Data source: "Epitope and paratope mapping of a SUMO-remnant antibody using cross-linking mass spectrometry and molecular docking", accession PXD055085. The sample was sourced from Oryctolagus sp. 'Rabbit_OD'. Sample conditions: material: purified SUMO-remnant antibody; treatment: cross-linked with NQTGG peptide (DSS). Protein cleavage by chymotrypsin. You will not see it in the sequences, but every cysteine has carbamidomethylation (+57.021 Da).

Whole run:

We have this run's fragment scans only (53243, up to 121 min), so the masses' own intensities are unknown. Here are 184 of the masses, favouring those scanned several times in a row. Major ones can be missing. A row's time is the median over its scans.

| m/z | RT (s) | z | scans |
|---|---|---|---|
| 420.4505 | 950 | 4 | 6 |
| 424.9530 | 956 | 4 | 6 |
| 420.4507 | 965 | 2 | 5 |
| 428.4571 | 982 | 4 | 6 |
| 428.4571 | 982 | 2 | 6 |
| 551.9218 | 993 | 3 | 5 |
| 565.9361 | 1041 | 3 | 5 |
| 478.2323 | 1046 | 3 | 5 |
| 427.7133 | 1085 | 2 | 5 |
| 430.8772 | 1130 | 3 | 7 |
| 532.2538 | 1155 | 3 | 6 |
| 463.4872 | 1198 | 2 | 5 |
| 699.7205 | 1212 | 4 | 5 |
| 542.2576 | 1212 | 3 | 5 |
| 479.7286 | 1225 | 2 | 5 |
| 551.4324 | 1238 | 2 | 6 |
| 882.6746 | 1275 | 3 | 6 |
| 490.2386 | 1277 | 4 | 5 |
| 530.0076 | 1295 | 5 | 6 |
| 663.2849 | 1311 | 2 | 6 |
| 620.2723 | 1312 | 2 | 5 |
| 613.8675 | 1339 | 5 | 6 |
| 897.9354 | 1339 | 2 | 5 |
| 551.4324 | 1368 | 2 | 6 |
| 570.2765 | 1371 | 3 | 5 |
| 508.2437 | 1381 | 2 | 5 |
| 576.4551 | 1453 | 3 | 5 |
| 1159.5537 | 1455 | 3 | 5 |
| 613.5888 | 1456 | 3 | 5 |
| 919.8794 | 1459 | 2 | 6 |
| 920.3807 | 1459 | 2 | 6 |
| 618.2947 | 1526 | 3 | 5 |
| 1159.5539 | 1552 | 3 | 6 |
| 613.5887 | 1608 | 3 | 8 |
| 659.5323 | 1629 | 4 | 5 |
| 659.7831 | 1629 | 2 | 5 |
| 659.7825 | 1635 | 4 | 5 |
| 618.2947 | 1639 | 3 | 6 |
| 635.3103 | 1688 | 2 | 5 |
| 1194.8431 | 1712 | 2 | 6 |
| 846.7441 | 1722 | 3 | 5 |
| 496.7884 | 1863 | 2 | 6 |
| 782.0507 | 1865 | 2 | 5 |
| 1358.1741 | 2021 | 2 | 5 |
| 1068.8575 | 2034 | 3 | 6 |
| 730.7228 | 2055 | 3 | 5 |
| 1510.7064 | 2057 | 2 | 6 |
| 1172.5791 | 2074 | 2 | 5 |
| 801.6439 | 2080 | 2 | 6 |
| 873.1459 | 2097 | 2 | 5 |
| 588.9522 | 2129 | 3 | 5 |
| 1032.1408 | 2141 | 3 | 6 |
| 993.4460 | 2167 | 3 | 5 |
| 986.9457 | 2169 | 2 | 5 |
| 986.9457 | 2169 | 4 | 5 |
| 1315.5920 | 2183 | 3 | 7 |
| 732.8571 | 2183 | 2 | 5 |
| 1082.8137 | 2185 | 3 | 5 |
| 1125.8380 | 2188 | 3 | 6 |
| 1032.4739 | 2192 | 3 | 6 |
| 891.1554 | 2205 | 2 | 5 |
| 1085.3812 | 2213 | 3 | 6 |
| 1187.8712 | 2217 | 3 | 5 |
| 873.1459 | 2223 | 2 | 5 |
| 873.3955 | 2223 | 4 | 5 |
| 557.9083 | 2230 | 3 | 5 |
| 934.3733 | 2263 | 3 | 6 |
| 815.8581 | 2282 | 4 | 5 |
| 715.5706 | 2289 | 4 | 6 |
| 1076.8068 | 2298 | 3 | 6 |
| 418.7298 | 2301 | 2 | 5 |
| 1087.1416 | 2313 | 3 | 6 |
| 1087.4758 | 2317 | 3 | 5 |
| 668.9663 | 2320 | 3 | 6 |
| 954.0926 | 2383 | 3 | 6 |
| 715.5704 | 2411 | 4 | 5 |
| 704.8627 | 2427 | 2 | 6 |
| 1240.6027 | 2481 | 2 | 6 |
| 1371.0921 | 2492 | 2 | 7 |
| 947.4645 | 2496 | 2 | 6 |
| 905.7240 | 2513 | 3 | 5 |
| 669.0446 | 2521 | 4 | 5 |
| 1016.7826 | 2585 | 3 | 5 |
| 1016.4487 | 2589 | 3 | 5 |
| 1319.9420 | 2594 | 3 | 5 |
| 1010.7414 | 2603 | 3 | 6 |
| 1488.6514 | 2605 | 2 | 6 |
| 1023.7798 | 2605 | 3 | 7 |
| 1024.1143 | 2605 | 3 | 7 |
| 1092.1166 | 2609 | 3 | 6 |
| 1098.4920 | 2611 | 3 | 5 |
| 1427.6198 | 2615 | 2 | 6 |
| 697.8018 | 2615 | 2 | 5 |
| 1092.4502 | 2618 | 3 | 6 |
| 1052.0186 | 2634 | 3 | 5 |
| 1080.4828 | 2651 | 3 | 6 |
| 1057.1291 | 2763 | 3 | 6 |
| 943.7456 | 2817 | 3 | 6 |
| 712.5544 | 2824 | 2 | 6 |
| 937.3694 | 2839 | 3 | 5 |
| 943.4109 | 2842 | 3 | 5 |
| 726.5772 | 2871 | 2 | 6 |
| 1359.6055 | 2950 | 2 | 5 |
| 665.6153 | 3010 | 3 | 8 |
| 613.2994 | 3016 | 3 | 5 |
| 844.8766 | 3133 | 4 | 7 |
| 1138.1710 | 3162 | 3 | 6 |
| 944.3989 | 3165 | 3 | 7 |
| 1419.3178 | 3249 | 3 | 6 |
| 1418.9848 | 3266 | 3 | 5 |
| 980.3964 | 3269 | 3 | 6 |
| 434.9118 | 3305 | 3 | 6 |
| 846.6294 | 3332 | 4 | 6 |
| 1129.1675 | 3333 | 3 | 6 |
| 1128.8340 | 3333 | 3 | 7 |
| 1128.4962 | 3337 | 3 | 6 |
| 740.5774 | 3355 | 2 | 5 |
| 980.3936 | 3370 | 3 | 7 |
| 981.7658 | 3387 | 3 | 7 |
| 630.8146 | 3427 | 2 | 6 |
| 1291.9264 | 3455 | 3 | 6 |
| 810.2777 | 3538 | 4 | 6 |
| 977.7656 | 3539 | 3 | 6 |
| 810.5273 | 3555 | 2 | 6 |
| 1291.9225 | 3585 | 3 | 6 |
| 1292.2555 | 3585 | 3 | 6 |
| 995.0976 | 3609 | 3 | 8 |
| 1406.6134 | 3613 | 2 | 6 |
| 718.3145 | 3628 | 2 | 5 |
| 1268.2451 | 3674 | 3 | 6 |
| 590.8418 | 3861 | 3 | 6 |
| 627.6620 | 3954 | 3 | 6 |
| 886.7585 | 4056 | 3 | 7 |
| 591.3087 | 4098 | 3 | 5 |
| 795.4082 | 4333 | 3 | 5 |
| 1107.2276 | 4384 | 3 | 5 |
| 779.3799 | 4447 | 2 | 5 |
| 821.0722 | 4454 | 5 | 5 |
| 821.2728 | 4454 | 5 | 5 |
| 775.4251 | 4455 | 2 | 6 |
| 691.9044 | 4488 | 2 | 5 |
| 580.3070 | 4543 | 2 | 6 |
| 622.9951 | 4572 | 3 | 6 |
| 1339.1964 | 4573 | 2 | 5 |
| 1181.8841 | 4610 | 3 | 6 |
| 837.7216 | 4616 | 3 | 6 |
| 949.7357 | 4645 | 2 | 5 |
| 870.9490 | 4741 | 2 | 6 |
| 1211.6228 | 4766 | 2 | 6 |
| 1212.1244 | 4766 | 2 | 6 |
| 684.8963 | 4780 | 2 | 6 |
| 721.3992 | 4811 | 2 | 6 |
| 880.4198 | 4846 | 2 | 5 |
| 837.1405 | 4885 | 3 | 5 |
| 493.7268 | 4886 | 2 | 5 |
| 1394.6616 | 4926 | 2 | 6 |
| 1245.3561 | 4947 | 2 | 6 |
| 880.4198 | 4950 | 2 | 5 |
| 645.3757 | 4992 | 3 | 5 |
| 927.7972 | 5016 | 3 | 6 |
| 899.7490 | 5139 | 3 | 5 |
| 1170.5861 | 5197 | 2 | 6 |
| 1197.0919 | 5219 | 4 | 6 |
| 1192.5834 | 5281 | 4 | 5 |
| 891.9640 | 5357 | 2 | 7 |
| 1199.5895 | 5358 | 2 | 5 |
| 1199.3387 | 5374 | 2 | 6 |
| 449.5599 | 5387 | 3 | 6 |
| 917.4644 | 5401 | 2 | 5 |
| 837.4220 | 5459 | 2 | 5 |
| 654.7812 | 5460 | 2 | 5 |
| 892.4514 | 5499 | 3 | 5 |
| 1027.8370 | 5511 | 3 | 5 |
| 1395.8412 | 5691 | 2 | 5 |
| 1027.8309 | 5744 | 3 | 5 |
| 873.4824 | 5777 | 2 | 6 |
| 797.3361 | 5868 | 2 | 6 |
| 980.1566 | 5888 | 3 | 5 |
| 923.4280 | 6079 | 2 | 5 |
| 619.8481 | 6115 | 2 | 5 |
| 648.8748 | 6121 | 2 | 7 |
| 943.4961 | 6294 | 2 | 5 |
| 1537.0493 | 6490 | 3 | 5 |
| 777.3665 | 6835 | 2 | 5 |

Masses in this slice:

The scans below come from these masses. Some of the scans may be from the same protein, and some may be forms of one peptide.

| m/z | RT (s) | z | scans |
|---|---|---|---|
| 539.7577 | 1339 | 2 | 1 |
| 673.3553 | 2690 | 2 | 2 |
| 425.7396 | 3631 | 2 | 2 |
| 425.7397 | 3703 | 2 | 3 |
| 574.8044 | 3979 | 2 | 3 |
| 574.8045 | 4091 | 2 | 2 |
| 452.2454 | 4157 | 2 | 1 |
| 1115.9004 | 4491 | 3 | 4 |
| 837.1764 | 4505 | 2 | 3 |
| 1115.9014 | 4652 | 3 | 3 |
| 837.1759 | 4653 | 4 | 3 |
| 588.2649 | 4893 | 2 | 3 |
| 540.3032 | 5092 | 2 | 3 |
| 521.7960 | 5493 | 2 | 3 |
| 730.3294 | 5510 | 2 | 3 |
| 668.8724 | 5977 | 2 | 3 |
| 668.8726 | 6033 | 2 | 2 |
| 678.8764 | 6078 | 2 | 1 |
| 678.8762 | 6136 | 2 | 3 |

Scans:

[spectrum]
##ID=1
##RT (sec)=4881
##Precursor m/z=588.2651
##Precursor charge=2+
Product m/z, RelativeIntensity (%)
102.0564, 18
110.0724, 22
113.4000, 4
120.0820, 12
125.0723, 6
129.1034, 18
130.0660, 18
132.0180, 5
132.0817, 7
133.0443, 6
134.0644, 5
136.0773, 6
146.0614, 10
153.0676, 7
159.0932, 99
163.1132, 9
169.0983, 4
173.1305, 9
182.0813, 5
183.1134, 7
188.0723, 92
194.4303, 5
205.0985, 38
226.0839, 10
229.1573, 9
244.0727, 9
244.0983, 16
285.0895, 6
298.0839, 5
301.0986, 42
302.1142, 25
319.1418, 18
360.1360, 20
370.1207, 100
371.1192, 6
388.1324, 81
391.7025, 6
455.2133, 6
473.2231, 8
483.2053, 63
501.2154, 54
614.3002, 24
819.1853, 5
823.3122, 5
Explained peaks:
  205.0985 y1
  319.1418 y2
  301.0986 b3
  388.1324 b4
  501.2154 b5
  614.3002 b6
  302.1142 y2-NH3
  370.1207 b4-H2O
  483.2053 b5-H2O
  360.1360 a4
  473.2231 a5
  102.0564 imm E
  133.0443 imm C(cam)
  159.0932 imm W
Match: (+26.02)-CGGSLINENW [90%]
Source protein: Chymotrypsinogen A (P00766, Bos taurus), a common contaminant

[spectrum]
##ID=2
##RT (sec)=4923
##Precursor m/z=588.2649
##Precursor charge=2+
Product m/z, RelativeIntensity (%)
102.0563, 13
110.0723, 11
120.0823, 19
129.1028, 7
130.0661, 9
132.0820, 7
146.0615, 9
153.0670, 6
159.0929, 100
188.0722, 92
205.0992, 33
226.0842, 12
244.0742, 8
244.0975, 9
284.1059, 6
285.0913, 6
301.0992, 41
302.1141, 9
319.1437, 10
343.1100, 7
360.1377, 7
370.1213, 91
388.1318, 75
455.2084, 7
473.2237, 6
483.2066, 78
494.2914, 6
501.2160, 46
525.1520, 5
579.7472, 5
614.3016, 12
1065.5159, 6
The same precursor as scan 1. Recurring here: scan 1's b3, b4, b5, b6, y1 and y2.
Explained peaks:
  205.0992 y1
  319.1437 y2
  244.0742 b2
  301.0992 b3
  388.1318 b4
  501.2160 b5
  614.3016 b6
  302.1141 y2-NH3
  370.1213 b4-H2O
  483.2066 b5-H2O
  360.1377 a4
  473.2237 a5
  579.7472 precursor-NH3^2
  102.0563 imm E
  159.0929 imm W
Match: (+26.02)-CGGSLINENW [90%]
Source protein: Chymotrypsinogen A (P00766, Bos taurus), a common contaminant

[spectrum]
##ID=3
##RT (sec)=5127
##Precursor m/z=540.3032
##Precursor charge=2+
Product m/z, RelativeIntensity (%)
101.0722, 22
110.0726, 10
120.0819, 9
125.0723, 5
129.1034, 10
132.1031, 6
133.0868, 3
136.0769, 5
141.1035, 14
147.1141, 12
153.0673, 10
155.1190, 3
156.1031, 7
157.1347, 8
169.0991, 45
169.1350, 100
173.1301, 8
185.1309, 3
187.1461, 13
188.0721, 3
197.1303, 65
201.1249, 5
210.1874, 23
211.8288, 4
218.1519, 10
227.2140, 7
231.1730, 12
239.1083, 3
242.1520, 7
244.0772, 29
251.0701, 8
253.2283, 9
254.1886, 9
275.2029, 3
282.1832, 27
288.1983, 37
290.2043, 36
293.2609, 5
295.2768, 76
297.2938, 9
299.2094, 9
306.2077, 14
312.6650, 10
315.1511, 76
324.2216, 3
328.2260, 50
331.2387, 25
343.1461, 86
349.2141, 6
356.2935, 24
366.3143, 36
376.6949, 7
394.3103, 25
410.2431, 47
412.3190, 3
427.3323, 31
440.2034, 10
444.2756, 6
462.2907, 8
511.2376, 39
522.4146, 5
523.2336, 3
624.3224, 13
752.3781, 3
Explained peaks:
  132.1031 y1
  231.1730 y2
  328.2260 y3
  244.0772 b2
  343.1461 b3
  440.2034 b4
  511.2376 b5
  624.3224 b6
  752.3781 b7
  315.1511 a3
  282.1832 internal PAI
  410.2431 internal PAIQ
  101.0722 imm Q
Match: (+26.02)-CGVPAIQPVL [90%]
Source protein: Chymotrypsinogen A (P00766, Bos taurus), a common contaminant

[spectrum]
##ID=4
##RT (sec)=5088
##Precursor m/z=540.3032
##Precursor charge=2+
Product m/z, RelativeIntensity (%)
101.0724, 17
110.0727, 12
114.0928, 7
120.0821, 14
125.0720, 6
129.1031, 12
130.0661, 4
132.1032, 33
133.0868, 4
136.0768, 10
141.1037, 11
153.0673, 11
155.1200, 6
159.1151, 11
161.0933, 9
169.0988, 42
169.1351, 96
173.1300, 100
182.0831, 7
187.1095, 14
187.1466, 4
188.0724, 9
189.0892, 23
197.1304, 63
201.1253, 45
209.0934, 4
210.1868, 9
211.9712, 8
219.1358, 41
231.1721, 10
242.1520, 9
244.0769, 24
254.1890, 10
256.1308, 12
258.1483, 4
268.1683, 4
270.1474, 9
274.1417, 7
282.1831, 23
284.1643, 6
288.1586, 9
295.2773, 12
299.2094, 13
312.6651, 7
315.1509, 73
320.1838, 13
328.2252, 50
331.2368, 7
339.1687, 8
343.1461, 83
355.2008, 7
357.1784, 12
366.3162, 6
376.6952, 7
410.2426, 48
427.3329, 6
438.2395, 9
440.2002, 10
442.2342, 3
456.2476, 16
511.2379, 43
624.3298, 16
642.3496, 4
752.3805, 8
Same precursor as scan 3. Recurring here: scan 3's b2, b3, b4, b5, b7, y1, y2 and y3.
Explained peaks:
  132.1032 y1
  231.1721 y2
  328.2252 y3
  244.0769 b2
  343.1461 b3
  440.2002 b4
  511.2379 b5
  752.3805 b7
  114.0928 y1-H2O
  315.1509 a3
  268.1683 internal VPA
  282.1831 internal PAI
  410.2426 internal PAIQ
  101.0724 imm Q
Match: (+26.02)-CGVPAIQPVL [90%]
Source protein: Chymotrypsinogen A (P00766, Bos taurus), a common contaminant

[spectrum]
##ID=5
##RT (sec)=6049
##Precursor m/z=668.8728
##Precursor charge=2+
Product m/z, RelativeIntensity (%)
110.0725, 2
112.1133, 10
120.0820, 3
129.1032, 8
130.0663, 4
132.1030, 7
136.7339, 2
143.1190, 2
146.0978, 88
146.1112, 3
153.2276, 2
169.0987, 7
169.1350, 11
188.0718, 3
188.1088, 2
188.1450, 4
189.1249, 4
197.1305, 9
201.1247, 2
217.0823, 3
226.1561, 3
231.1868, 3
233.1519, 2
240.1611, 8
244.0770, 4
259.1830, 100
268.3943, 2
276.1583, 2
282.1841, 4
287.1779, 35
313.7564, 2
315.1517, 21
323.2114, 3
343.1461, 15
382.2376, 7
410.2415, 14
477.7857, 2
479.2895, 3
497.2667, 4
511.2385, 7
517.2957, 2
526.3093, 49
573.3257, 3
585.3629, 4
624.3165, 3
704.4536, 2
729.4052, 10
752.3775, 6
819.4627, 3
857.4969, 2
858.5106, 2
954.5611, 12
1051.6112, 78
Explained peaks:
  132.1030 y1
  189.1249 y2
  276.1583 y3
  585.3629 y6
  244.0770 b2
  343.1461 b3
  511.2385 b5
  624.3165 b6
  752.3775 b7
  315.1517 a3
Match: (+26.02)-CGVPAIQPVLSGL [40%]
Source protein: Chymotrypsinogen A (P00766, Bos taurus), a common contaminant, if the peptide is right

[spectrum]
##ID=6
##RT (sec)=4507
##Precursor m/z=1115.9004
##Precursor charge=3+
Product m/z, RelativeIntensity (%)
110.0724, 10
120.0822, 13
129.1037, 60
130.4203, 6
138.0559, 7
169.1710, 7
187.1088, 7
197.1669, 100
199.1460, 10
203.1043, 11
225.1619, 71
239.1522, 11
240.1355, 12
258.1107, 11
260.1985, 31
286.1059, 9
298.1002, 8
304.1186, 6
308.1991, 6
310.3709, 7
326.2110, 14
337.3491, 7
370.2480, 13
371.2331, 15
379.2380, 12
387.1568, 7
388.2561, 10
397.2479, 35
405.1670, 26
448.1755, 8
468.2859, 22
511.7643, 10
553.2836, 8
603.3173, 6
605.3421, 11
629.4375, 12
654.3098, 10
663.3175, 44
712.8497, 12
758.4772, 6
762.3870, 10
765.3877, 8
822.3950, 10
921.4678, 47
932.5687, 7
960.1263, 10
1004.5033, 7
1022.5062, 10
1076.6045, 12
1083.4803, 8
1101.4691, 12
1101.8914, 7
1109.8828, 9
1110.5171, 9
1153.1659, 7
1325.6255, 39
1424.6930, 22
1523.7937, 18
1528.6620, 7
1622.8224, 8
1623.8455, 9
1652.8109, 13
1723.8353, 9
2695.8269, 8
Explained peaks:
  260.1985 y2
  388.2561 y3
  629.4375 y5
  758.4772 y6
  1076.6045 y10
  1652.8109 y15
  1723.8353 y16
  225.1619 b2
  326.2110 b3
  397.2479 b4
  468.2859 b5
  605.3421 b6
  765.3877 b7
  822.3950 b8
  921.4678 b9
  1022.5062 b10
  511.7643 b10^2
  1325.6255 b13
  663.3175 b13^2
  1424.6930 b14
  712.8497 b14^2
  762.3870 b15^2
  1622.8224 b16
  370.2480 y3-H2O
  371.2331 y3-NH3
  308.1991 b3-H2O
  379.2380 b4-H2O
  1004.5033 b10-H2O
  553.2836 b11-H2O^2
  654.3098 b13-H2O^2
  197.1669 a2
  1109.8828 precursor-H2O^3
  199.1460 internal VV
  203.1043 internal TT
  258.1107 internal AGE
  286.1059 internal TSD-H2O
  298.1002 internal HC
  304.1186 internal TSD
  405.1670 internal TTSD
  110.0724 imm H
  120.0822 imm F
Match: (+26.02)-VVTAAHCGVTTSDVVVAGEFDQGSSSEKIQKL [90%]
Source protein: Chymotrypsinogen A (P00766, Bos taurus), a common contaminant

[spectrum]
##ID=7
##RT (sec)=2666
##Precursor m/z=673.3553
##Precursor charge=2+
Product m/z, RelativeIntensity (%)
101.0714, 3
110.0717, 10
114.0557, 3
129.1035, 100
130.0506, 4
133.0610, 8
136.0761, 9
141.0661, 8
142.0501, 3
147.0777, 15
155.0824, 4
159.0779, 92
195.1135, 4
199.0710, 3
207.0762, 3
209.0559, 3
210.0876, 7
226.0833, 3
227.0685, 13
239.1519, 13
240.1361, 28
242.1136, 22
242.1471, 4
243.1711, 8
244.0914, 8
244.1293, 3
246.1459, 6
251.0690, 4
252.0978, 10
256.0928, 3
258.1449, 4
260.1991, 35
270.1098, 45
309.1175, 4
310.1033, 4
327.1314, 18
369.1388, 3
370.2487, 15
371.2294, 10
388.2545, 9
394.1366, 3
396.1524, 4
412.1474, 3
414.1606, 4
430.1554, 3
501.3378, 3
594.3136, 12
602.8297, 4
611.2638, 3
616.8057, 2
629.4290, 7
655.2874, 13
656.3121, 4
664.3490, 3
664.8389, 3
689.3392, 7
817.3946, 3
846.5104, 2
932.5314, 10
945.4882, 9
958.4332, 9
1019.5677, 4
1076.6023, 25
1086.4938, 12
Relative to scan 6, this peptide measures about 1999.98 Da lighter. Recurring here: that scan's y2, y3, y5 and y10.
Explained peaks:
  260.1991 y2
  388.2545 y3
  501.3378 y4
  629.4290 y5
  932.5314 y8
  1019.5677 y9
  1076.6023 y10
  602.8297 y11^2
  142.0501 b1
  270.1098 b2
  327.1314 b3
  414.1606 b4
  958.4332 b9
  1086.4938 b10
  243.1711 y2-NH3
  371.2294 y3-NH3
  594.3136 y11-NH3^2
  252.0978 b2-H2O
  309.1175 b3-H2O
  310.1033 b3-NH3
  396.1524 b4-H2O
  114.0557 a1
  242.1136 a2
  664.3490 precursor-H2O^2
  664.8389 precursor-NH3^2
  101.0714 imm Q
Match: (+26.02)-DQGSSSEKIQKL [85%]
Source protein: Chymotrypsinogen A (P00766, Bos taurus), a common contaminant

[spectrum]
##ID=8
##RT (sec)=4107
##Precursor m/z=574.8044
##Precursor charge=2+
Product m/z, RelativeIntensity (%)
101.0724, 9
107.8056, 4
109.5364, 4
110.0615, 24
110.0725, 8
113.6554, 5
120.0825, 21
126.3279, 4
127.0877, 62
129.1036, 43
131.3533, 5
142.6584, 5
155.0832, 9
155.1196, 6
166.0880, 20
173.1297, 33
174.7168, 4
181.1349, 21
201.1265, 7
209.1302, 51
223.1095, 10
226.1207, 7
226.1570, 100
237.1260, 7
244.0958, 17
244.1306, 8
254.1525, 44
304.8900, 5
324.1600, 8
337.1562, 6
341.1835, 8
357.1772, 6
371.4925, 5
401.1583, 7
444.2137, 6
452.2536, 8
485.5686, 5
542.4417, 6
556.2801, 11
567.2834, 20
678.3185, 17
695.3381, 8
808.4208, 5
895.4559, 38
Explained peaks:
  166.0880 y1
  223.1095 y2
  324.1600 y3
  452.2536 y4
  567.2834 y5
  695.3381 y6
  808.4208 y7
  895.4559 y8
  155.0832 b1
  254.1525 b2
  341.1835 b3
  678.3185 y6-NH3
  237.1260 b2-NH3
  127.0877 a1
  226.1570 a2
  173.1297 internal SL-CO
  201.1265 internal SL
  244.0958 internal QD
  244.1306 internal DK
  357.1772 internal LQD
  444.2137 internal SLQD
  101.0724 imm Q
  120.0825 imm F
Match: (+26.02)-QVSLQDKTGF [85%]
Source protein: Chymotrypsinogen A (P00766, Bos taurus), a common contaminant

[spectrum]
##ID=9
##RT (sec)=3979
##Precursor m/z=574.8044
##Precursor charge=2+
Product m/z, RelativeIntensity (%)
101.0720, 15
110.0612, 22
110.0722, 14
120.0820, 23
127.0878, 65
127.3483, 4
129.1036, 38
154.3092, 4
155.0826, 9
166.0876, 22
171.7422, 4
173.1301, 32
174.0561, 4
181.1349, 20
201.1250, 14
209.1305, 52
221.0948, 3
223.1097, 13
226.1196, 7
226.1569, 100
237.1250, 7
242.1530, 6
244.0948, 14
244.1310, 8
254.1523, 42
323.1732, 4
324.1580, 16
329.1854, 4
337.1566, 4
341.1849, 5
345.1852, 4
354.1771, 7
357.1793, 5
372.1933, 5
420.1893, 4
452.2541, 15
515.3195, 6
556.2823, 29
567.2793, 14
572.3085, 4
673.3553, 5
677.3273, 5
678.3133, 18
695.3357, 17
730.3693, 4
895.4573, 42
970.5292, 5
Same precursor as scan 8, but 2 min earlier. Recurring here: scan 8's b3, y1, y2, y3, y4, y5, y6 and y8.
Explained peaks:
  166.0876 y1
  223.1097 y2
  324.1580 y3
  452.2541 y4
  567.2793 y5
  695.3357 y6
  895.4573 y8
  155.0826 b1
  254.1523 b2
  341.1849 b3
  677.3273 y6-H2O
  678.3133 y6-NH3
  237.1250 b2-NH3
  323.1732 b3-H2O
  127.0878 a1
  226.1569 a2
  173.1301 internal SL-CO
  201.1250 internal SL
  242.1530 internal LQ
  244.0948 internal QD
  244.1310 internal DK
  329.1854 internal SLQ
  357.1793 internal LQD
  372.1933 internal QDK
  101.0720 imm Q
  120.0820 imm F
Match: (+26.02)-QVSLQDKTGF [90%]
Source protein: Chymotrypsinogen A (P00766, Bos taurus), a common contaminant

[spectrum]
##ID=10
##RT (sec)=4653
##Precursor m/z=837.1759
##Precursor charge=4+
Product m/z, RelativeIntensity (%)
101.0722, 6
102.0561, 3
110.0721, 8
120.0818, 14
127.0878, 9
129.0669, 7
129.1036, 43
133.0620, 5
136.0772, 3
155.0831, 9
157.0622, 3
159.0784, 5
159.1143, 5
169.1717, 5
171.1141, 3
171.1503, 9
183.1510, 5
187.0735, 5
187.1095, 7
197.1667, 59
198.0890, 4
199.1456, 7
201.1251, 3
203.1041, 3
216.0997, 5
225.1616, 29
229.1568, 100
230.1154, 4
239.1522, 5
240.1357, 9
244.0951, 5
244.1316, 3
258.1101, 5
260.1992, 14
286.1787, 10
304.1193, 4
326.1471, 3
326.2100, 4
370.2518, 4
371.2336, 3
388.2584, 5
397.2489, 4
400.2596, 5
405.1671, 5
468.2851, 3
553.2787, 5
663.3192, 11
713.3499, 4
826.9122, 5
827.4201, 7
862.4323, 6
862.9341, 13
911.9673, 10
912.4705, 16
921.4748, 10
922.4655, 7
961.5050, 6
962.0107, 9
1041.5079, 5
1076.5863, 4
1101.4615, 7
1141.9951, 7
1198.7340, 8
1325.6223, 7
Explained peaks:
  260.1992 y2
  388.2584 y3
  1076.5863 y10
  826.9122 y15^2
  862.4323 y16^2
  911.9673 y17^2
  961.5050 y18^2
  225.1616 b2
  326.2100 b3
  397.2489 b4
  468.2851 b5
  921.4748 b9
  1325.6223 b13
  663.3192 b13^2
  371.2336 y3-NH3
  553.2787 b11-H2O^2
  197.1667 a2
  244.1316 internal TAA
  258.1101 internal AGE
  405.1671 internal TTSD
  101.0722 imm Q
  102.0561 imm E
  110.0721 imm H
  120.0818 imm F
  827.4201 y15^2 isotope
  862.9341 y16^2 isotope
  912.4705 y17^2 isotope
  962.0107 y18^2 isotope
Match: (+26.02)-VVTAAHCGVTTSDVVVAGEFDQGSSSEKIQKL [35%]
Source protein: Chymotrypsinogen A (P00766, Bos taurus), a common contaminant, if the peptide is right

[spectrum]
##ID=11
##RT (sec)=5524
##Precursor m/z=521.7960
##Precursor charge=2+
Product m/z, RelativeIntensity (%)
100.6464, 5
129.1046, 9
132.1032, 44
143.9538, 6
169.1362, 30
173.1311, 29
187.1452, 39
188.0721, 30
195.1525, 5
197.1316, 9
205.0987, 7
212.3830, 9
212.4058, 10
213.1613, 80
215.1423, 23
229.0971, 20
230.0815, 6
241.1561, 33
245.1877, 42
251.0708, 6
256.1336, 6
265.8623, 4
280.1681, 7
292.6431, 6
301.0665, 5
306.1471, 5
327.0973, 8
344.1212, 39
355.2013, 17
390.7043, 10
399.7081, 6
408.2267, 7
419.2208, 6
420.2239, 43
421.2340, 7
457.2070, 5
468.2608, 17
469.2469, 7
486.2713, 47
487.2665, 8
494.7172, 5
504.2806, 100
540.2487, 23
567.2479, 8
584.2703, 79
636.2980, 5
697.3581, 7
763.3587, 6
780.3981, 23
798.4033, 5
Explained peaks:
  132.1032 y1
  245.1877 y2
  241.1561 b2
  355.2013 b3
  469.2469 b4
  584.2703 b5
  697.3581 b6
  798.4033 b7
  567.2479 b5-NH3
  780.3981 b7-H2O
  213.1613 a2
  344.1212 internal NND
  457.2070 internal INND
Match: (+26.02)-TINNDITLL [65%]
Source protein: Chymotrypsinogen A (P00766, Bos taurus), a common contaminant, if the peptide is right

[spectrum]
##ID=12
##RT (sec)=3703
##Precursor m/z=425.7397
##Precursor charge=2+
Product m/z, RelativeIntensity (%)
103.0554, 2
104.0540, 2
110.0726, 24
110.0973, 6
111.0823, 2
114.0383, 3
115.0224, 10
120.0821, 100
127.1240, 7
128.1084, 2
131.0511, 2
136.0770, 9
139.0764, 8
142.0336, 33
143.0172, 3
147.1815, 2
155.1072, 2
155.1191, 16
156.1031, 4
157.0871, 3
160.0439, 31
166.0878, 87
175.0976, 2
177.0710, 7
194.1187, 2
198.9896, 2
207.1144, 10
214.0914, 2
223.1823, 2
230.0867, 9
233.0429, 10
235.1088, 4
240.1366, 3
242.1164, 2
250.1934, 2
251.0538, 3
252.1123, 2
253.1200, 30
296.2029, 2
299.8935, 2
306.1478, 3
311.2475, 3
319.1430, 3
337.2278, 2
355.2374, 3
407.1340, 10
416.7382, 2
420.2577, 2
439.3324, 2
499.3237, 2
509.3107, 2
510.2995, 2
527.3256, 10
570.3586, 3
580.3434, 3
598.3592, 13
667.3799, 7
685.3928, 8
Explained peaks:
  166.0878 y1
  253.1200 y2
  155.1191 b1
  355.2374 b3
  527.3256 b5
  598.3592 b6
  685.3928 b7
  235.1088 y2-H2O
  306.1478 y3-H2O
  250.1934 b2-H2O
  337.2278 b3-H2O
  509.3107 b5-H2O
  510.2995 b5-NH3
  580.3434 b6-H2O
  667.3799 b7-H2O
  127.1240 a1
  416.7382 precursor-H2O^2
  120.0821 imm F
Match: (+26.02)-KLSTAASF [90%]
Source protein: Chymotrypsinogen A (P00766, Bos taurus), a common contaminant

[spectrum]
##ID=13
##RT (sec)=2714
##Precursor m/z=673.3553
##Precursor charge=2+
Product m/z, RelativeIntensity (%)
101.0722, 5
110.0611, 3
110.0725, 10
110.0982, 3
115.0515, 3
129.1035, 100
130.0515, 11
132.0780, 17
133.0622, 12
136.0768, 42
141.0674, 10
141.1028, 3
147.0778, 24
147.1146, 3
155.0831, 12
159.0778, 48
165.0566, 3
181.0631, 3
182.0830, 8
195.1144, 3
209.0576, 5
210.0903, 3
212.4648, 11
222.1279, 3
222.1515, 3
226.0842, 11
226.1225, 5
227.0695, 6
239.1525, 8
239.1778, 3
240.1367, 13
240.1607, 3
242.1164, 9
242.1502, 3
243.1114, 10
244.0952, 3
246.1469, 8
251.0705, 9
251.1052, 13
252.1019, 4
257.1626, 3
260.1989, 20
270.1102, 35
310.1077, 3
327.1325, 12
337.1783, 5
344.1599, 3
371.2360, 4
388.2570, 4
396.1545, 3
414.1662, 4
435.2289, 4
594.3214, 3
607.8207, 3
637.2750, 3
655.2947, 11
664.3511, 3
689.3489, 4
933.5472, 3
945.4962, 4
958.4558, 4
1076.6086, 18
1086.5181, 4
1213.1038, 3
Explained peaks:
  260.1989 y2
  388.2570 y3
  1076.6086 y10
  270.1102 b2
  327.1325 b3
  414.1662 b4
  958.4558 b9
  1086.5181 b10
  371.2360 y3-NH3
  594.3214 y11-NH3^2
  252.1019 b2-H2O
  310.1077 b3-NH3
  396.1545 b4-H2O
  242.1164 a2
  664.3511 precursor-H2O^2
  101.0722 imm Q
Match: (+26.02)-DQGSSSEKIQKL [35%]
Source protein: Chymotrypsinogen A (P00766, Bos taurus), a common contaminant, if the peptide is right

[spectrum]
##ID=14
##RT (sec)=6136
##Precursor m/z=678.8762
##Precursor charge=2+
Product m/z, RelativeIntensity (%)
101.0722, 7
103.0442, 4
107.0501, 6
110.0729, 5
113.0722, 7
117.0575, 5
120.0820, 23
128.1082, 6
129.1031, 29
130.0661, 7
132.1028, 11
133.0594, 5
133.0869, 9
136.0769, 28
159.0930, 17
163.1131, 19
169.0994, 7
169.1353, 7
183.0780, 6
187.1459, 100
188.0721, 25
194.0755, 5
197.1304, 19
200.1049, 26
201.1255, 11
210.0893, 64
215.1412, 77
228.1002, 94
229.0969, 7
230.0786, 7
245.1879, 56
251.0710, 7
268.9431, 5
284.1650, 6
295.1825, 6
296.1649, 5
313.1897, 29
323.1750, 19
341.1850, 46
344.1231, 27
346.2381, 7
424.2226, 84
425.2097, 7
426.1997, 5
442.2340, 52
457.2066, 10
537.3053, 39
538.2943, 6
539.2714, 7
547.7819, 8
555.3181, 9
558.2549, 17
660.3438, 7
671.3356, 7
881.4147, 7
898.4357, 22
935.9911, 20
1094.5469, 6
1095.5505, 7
Explained peaks:
  132.1028 y1
  245.1879 y2
  346.2381 y3
  228.1002 b2
  341.1850 b3
  442.2340 b4
  555.3181 b5
  898.4357 b8
  210.0893 b2-H2O
  323.1750 b3-H2O
  424.2226 b4-H2O
  425.2097 b4-NH3
  537.3053 b5-H2O
  538.2943 b5-NH3
  881.4147 b8-NH3
  1095.5505 b10-NH3
  113.0722 a1
  200.1049 a2
  313.1897 a3
  187.1459 internal LT-CO
  197.1304 internal LT-H2O
  201.1255 internal SL
  215.1412 internal LT
  229.0969 internal NN
  230.0786 internal ND
  344.1231 internal NND
  457.2066 internal INND
Match: (+26.02)-NSLTINNDITLL [90%]
Source protein: Chymotrypsinogen A (P00766, Bos taurus), a common contaminant

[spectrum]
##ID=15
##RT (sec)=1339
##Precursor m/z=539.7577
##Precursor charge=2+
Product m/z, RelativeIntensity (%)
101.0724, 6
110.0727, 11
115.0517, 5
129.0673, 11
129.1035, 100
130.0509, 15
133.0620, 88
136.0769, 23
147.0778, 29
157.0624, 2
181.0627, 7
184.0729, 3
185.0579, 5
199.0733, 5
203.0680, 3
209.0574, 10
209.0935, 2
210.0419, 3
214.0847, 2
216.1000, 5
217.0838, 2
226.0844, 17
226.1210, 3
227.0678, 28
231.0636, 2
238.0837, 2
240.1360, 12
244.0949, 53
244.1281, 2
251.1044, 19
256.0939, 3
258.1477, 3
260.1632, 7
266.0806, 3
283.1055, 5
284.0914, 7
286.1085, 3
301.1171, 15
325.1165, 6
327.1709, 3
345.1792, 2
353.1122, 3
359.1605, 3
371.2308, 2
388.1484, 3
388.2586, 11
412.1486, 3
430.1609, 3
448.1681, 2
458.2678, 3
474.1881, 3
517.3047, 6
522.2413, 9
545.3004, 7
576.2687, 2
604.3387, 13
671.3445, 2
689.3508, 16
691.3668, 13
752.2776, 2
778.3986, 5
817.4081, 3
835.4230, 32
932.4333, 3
Explained peaks:
  147.0778 y1
  260.1632 y2
  388.2586 y3
  517.3047 y4
  604.3387 y5
  691.3668 y6
  778.3986 y7
  835.4230 y8
  244.0949 b2
  301.1171 b3
  388.1484 b4
  932.4333 b9
  129.0673 y1-H2O
  130.0509 y1-NH3
  371.2308 y3-NH3
  817.4081 y8-H2O
  226.0844 b2-H2O
  227.0678 b2-NH3
  283.1055 b3-H2O
  284.0914 b3-NH3
  216.1000 a2
  327.1709 internal SEK-H2O
  345.1792 internal SEK
  458.2678 internal SEKI
  101.0724 imm Q
Match: DQGSSSEKIQ [99%]
Source protein: Chymotrypsinogen A (P00766, Bos taurus), a common contaminant

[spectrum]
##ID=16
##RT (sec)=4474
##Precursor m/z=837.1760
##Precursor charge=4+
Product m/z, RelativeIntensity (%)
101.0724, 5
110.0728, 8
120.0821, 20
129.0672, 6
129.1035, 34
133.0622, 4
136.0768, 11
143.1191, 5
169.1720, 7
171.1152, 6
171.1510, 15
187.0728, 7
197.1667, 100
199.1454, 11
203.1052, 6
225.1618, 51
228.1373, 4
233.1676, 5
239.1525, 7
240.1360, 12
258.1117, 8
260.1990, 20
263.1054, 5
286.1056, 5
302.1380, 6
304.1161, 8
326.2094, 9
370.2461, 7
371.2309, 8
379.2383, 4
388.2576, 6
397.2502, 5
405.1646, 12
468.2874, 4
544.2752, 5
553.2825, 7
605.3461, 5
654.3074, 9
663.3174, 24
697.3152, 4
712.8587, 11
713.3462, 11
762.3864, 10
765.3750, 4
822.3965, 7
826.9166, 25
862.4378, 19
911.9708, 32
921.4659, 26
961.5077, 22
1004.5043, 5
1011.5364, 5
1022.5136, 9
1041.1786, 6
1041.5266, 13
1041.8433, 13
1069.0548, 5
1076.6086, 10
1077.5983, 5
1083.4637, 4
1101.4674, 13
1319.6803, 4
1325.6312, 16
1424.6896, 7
The same neutral mass as scan 6, at another charge. Shared peaks include that scan's b13, b13^2, b14, b14^2, b15^2, y2, y3 and y10.
Explained peaks:
  260.1990 y2
  388.2576 y3
  1076.6086 y10
  1319.6803 y12
  826.9166 y15^2
  862.4378 y16^2
  911.9708 y17^2
  961.5077 y18^2
  1041.1786 y30^3
  225.1618 b2
  326.2094 b3
  397.2502 b4
  468.2874 b5
  605.3461 b6
  765.3750 b7
  822.3965 b8
  921.4659 b9
  1022.5136 b10
  1325.6312 b13
  663.3174 b13^2
  1424.6896 b14
  712.8587 b14^2
  762.3864 b15^2
  370.2461 y3-H2O
  371.2309 y3-NH3
  379.2383 b4-H2O
  1004.5043 b10-H2O
  553.2825 b11-H2O^2
  654.3074 b13-H2O^2
  197.1667 a2
  129.0672 internal AG
  143.1191 internal VA-CO
  171.1152 internal VA
  171.1510 internal VV-CO
  187.0728 internal GE
  199.1454 internal VV
  203.1052 internal TT
  228.1373 internal VAG
  258.1117 internal AGE
  263.1054 internal FD
  286.1056 internal TSD-H2O
  302.1380 internal SDV
  304.1161 internal TSD
  405.1646 internal TTSD
  101.0724 imm Q
  110.0728 imm H
  120.0821 imm F
Match: (+26.02)-VVTAAHCGVTTSDVVVAGEFDQGSSSEKIQKL [85%]
Source protein: Chymotrypsinogen A (P00766, Bos taurus), a common contaminant

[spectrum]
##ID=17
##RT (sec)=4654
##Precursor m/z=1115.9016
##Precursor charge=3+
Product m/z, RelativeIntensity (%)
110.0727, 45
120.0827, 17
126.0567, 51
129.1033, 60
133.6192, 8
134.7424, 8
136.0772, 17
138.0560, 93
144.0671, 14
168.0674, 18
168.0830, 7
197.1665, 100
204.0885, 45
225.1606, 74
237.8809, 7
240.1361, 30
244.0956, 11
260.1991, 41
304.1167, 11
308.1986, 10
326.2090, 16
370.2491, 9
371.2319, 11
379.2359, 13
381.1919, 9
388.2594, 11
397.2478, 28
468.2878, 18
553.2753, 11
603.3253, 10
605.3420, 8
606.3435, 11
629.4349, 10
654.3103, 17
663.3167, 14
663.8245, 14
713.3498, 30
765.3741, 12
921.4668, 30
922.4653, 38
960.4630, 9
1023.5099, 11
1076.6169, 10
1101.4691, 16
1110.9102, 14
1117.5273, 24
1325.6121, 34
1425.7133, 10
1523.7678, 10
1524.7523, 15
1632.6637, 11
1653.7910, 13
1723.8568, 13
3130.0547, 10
Explained peaks:
  260.1991 y2
  388.2594 y3
  629.4349 y5
  1076.6169 y10
  1723.8568 y16
  225.1606 b2
  326.2090 b3
  397.2478 b4
  468.2878 b5
  605.3420 b6
  765.3741 b7
  921.4668 b9
  1325.6121 b13
  663.3167 b13^2
  1523.7678 b15
  370.2491 y3-H2O
  371.2319 y3-NH3
  308.1986 b3-H2O
  379.2359 b4-H2O
  553.2753 b11-H2O^2
  654.3103 b13-H2O^2
  197.1665 a2
  244.0956 internal DQ
  304.1167 internal TSD
  381.1919 internal TAAH
  110.0727 imm H
  120.0827 imm F
  663.8245 b13^2 isotope
Match: (+26.02)-VVTAAHCGVTTSDVVVAGEFDQGSSSEKIQKL [40%]
Source protein: Chymotrypsinogen A (P00766, Bos taurus), a common contaminant, if the peptide is right

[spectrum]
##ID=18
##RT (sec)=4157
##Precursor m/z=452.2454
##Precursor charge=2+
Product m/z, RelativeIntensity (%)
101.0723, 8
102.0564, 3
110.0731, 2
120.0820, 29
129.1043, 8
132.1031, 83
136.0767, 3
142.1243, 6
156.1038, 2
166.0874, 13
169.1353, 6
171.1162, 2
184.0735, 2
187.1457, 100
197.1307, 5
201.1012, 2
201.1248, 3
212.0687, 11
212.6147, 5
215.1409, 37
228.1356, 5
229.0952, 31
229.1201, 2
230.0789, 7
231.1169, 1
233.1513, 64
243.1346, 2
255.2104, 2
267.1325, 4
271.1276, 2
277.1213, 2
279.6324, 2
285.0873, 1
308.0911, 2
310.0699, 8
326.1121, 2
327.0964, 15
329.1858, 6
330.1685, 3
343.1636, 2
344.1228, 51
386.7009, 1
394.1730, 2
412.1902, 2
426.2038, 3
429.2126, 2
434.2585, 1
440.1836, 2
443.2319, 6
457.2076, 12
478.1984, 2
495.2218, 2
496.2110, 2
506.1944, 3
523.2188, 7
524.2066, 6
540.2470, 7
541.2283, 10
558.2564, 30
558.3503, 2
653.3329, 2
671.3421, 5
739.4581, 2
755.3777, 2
Explained peaks:
  132.1031 y1
  233.1513 y2
  215.1409 b2
  329.1858 b3
  443.2319 b4
  558.2564 b5
  671.3421 b6
  197.1307 b2-H2O
  426.2038 b4-NH3
  540.2470 b5-H2O
  541.2283 b5-NH3
  653.3329 b6-H2O
  187.1457 a2
  201.1012 internal NN-CO
  201.1248 internal DI-CO
  228.1356 internal IN
  229.0952 internal NN
  229.1201 internal DI
  230.0789 internal ND
  330.1685 internal DIT
  343.1636 internal NDI
  344.1228 internal NND
  457.2076 internal INND
Match: TINNDITL [99%]
Source protein: Chymotrypsinogen A (P00766, Bos taurus), a common contaminant

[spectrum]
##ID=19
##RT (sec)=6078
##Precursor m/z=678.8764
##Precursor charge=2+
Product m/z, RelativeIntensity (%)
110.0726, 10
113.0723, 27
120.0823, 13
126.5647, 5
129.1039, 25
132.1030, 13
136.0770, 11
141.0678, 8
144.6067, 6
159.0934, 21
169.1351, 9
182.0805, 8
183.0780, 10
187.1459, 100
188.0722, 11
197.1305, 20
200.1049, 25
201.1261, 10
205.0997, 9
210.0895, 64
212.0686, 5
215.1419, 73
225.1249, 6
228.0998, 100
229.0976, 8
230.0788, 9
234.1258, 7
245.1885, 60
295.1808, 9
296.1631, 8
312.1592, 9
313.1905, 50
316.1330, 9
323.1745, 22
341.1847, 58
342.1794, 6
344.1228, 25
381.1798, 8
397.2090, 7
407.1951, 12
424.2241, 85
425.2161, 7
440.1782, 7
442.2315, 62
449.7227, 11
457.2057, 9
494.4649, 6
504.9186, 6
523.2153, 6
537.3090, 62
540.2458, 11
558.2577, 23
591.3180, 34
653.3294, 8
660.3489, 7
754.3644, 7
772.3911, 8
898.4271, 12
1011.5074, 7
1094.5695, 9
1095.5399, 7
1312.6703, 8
Same precursor as scan 14. Shared peaks include scan 14's b2, b3, b4, b8, y1 and y2.
Explained peaks:
  132.1030 y1
  245.1885 y2
  141.0678 b1
  228.0998 b2
  341.1847 b3
  442.2315 b4
  898.4271 b8
  1011.5074 b9
  210.0895 b2-H2O
  323.1745 b3-H2O
  424.2241 b4-H2O
  537.3090 b5-H2O
  1094.5695 b10-H2O
  1095.5399 b10-NH3
  113.0723 a1
  200.1049 a2
  313.1905 a3
  187.1459 internal LT-CO
  197.1305 internal LT-H2O
  201.1261 internal SL
  215.1419 internal LT
  230.0788 internal ND
  342.1794 internal INN
  344.1228 internal NND
  457.2057 internal INND
Match: (+26.02)-NSLTINNDITLL [90%]
Source protein: Chymotrypsinogen A (P00766, Bos taurus), a common contaminant

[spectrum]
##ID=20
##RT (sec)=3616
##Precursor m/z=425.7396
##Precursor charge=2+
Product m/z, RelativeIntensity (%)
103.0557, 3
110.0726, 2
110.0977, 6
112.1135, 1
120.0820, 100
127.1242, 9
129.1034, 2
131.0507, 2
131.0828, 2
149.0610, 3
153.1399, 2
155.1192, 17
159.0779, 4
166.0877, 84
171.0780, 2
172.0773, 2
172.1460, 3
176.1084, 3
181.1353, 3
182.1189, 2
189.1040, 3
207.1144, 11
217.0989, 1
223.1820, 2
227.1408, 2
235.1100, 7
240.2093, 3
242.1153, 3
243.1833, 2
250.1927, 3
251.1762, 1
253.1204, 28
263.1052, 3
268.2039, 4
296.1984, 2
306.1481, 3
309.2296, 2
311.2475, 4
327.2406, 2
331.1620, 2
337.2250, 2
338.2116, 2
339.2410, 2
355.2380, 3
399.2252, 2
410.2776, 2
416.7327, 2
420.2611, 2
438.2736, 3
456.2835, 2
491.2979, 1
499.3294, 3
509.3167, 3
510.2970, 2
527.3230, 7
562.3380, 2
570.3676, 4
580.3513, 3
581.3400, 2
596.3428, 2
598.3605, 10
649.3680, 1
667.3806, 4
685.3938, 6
The same precursor as scan 12. The peaks in common include that scan's b1, b3, b5, b6, b7, y1 and y2.
Explained peaks:
  166.0877 y1
  253.1204 y2
  155.1192 b1
  268.2039 b2
  355.2380 b3
  456.2835 b4
  527.3230 b5
  598.3605 b6
  685.3938 b7
  235.1100 y2-H2O
  306.1481 y3-H2O
  250.1927 b2-H2O
  251.1762 b2-NH3
  337.2250 b3-H2O
  338.2116 b3-NH3
  438.2736 b4-H2O
  509.3167 b5-H2O
  510.2970 b5-NH3
  580.3513 b6-H2O
  581.3400 b6-NH3
  667.3806 b7-H2O
  127.1242 a1
  240.2093 a2
  327.2406 a3
  499.3294 a5
  570.3676 a6
  416.7327 precursor-H2O^2
  131.0828 internal AS-CO
  159.0779 internal AS
  331.1620 internal STAA
  120.0820 imm F
Match: (+26.02)-KLSTAASF [90%]
Source protein: Chymotrypsinogen A (P00766, Bos taurus), a common contaminant

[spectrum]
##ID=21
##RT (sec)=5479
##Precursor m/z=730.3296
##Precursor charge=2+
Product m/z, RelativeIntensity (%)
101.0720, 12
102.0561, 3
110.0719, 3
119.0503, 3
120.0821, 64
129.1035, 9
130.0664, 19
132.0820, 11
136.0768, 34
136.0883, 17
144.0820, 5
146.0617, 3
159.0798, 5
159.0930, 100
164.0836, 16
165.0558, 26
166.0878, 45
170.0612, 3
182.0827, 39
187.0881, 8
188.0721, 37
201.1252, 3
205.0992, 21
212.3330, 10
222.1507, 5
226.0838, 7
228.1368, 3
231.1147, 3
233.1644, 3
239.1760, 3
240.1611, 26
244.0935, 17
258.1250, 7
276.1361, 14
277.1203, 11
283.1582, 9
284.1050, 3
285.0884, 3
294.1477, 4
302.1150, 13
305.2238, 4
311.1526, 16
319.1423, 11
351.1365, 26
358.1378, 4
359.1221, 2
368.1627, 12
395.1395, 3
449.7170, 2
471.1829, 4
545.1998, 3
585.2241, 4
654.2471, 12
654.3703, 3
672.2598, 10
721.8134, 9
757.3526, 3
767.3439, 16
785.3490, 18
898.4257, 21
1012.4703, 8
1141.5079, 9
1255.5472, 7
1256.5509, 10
Relative to scan 1, the neutral mass is about 284.13 Da heavier. Recurring here: that scan's y1 and y2. Shifted by that mass: scan 1's b3 to 585.2241 (b5 here), b4 to 672.2598 (b6 here), b5 to 785.3490 (b7 here), b6 to 898.4257 (b8 here).
Explained peaks:
  205.0992 y1
  319.1423 y2
  164.0836 b1
  311.1526 b2
  471.1829 b3
  585.2241 b5
  672.2598 b6
  785.3490 b7
  898.4257 b8
  449.7170 b8^2
  1012.4703 b9
  1141.5079 b10
  1255.5472 b11
  187.0881 y1-H2O
  302.1150 y2-NH3
  545.1998 y4-NH3
  654.2471 b6-H2O
  767.3439 b7-H2O
  136.0883 a1
  283.1582 a2
  757.3526 a7
  721.8134 precursor-NH3^2
  201.1252 internal SL
  226.0838 internal NE-H2O
  228.1368 internal IN
  244.0935 internal NE
  358.1378 internal NEN
  102.0561 imm E
  110.0719 imm H
  120.0821 imm F
  159.0930 imm W
  1256.5509 b11 isotope
Match: (+26.02)-HFCGGSLINENW [85%]
Source protein: Chymotrypsinogen A (P00766, Bos taurus), a common contaminant

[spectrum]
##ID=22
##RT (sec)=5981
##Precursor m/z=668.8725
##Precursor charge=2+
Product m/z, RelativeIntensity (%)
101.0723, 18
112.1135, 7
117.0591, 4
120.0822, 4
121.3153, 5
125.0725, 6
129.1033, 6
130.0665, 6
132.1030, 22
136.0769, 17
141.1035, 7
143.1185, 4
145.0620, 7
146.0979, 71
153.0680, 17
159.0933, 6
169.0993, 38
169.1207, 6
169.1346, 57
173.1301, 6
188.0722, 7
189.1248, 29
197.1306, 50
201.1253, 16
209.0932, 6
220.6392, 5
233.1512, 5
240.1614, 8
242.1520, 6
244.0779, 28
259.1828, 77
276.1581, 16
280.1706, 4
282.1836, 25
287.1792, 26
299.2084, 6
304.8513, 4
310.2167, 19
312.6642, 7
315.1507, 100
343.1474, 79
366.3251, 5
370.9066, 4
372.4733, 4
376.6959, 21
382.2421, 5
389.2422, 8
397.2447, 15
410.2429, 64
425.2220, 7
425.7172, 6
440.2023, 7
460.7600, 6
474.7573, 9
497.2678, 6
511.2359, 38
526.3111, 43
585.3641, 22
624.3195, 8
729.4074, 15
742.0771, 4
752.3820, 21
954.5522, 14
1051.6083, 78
Compared with scan 3, the neutral mass is about 257.14 Da heavier. Shared peaks include scan 3's b2, b3, b4, b5, b6, b7 and y1. Moved by the same mass: that scan's y3 to 585.3641 (y6 here).
Explained peaks:
  132.1030 y1
  189.1248 y2
  276.1581 y3
  389.2422 y4
  585.3641 y6
  244.0779 b2
  343.1474 b3
  440.2023 b4
  511.2359 b5
  624.3195 b6
  752.3820 b7
  315.1507 a3
  282.1836 internal PAI
  310.2167 internal PVL
  397.2447 internal PVLS
  410.2429 internal PAIQ
  101.0723 imm Q
Match: (+26.02)-CGVPAIQPVLSGL [90%]
Source protein: Chymotrypsinogen A (P00766, Bos taurus), a common contaminant

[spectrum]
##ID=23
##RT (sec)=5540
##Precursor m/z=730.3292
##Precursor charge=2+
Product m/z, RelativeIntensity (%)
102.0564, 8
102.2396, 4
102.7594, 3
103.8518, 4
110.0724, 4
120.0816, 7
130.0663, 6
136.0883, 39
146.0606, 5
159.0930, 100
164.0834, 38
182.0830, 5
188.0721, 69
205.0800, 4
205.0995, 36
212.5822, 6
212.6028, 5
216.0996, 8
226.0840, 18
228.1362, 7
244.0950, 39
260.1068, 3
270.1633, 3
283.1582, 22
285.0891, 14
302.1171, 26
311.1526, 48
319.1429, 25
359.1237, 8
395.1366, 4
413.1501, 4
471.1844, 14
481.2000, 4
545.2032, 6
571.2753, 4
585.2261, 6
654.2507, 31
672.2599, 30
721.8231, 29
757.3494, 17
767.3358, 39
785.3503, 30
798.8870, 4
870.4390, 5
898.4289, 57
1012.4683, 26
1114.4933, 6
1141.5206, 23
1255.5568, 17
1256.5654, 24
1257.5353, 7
Same precursor as scan 21. The peaks in common include scan 21's b6, b7, b8, b9, b10, b11, y1 and y2.
Explained peaks:
  205.0995 y1
  319.1429 y2
  164.0834 b1
  311.1526 b2
  471.1844 b3
  585.2261 b5
  672.2599 b6
  785.3503 b7
  898.4289 b8
  1012.4683 b9
  1141.5206 b10
  1255.5568 b11
  302.1171 y2-NH3
  545.2032 y4-NH3
  654.2507 b6-H2O
  767.3358 b7-H2O
  136.0883 a1
  283.1582 a2
  757.3494 a7
  870.4390 a8
  721.8231 precursor-NH3^2
  216.0996 internal NE-CO
  226.0840 internal NE-H2O
  228.1362 internal IN
  244.0950 internal NE
  102.0564 imm E
  110.0724 imm H
  120.0816 imm F
  159.0930 imm W
  1256.5654 b11 isotope
Match: (+26.02)-HFCGGSLINENW [90%]
Source protein: Chymotrypsinogen A (P00766, Bos taurus), a common contaminant

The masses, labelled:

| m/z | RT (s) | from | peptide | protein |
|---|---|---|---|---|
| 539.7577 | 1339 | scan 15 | DQGSSSEKIQ | Chymotrypsinogen A (P00766) of Bos taurus, a contaminant |
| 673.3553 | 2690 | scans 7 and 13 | (+26.02)-DQGSSSEKIQKL | Chymotrypsinogen A (P00766) of Bos taurus, a contaminant |
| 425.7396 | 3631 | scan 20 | (+26.02)-KLSTAASF | Chymotrypsinogen A (P00766) of Bos taurus, a contaminant |
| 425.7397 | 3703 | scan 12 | (+26.02)-KLSTAASF | Chymotrypsinogen A (P00766) of Bos taurus, a contaminant |
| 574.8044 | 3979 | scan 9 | (+26.02)-QVSLQDKTGF | Chymotrypsinogen A (P00766) of Bos taurus, a contaminant |
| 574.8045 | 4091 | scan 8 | (+26.02)-QVSLQDKTGF | Chymotrypsinogen A (P00766) of Bos taurus, a contaminant |
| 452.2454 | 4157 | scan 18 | TINNDITL | Chymotrypsinogen A (P00766) of Bos taurus, a contaminant |
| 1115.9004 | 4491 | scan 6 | (+26.02)-VVTAAHCGVTTSDVVVAGEFDQGSSSEKIQKL | Chymotrypsinogen A (P00766) of Bos taurus, a contaminant |
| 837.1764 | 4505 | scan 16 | (+26.02)-VVTAAHCGVTTSDVVVAGEFDQGSSSEKIQKL | Chymotrypsinogen A (P00766) of Bos taurus, a contaminant |
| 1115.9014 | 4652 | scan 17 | (+26.02)-VVTAAHCGVTTSDVVVAGEFDQGSSSEKIQKL (only a guess) | Chymotrypsinogen A (P00766) of Bos taurus, a contaminant, if the peptide is right |
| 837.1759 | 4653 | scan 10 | (+26.02)-VVTAAHCGVTTSDVVVAGEFDQGSSSEKIQKL (only a guess) | Chymotrypsinogen A (P00766) of Bos taurus, a contaminant, if the peptide is right |
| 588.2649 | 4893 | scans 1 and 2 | (+26.02)-CGGSLINENW | Chymotrypsinogen A (P00766) of Bos taurus, a contaminant |
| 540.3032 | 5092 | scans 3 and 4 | (+26.02)-CGVPAIQPVL | Chymotrypsinogen A (P00766) of Bos taurus, a contaminant |
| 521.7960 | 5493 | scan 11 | (+26.02)-TINNDITLL (uncertain) | Chymotrypsinogen A (P00766) of Bos taurus, a contaminant, if the peptide is right |
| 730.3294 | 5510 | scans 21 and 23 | (+26.02)-HFCGGSLINENW | Chymotrypsinogen A (P00766) of Bos taurus, a contaminant |
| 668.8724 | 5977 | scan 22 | (+26.02)-CGVPAIQPVLSGL | Chymotrypsinogen A (P00766) of Bos taurus, a contaminant |
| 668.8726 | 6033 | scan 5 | (+26.02)-CGVPAIQPVLSGL (only a guess) | Chymotrypsinogen A (P00766) of Bos taurus, a contaminant, if the peptide is right |
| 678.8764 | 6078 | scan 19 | (+26.02)-NSLTINNDITLL | Chymotrypsinogen A (P00766) of Bos taurus, a contaminant |
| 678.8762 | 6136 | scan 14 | (+26.02)-NSLTINNDITLL | Chymotrypsinogen A (P00766) of Bos taurus, a contaminant |

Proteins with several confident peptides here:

- Scans 1, 2, 3, 4, 6, 7, 8, 9, 12, 14, 15, 16, 18, 19, 20, 21, 22 and 23: 11 peptides of Chymotrypsinogen A (P00766, Bos taurus), a common contaminant. These scans cover residues 1-13, 30-83 and 95-114 of its 245 residues. Scans 5, 10, 11, 13 and 17 may belong here too.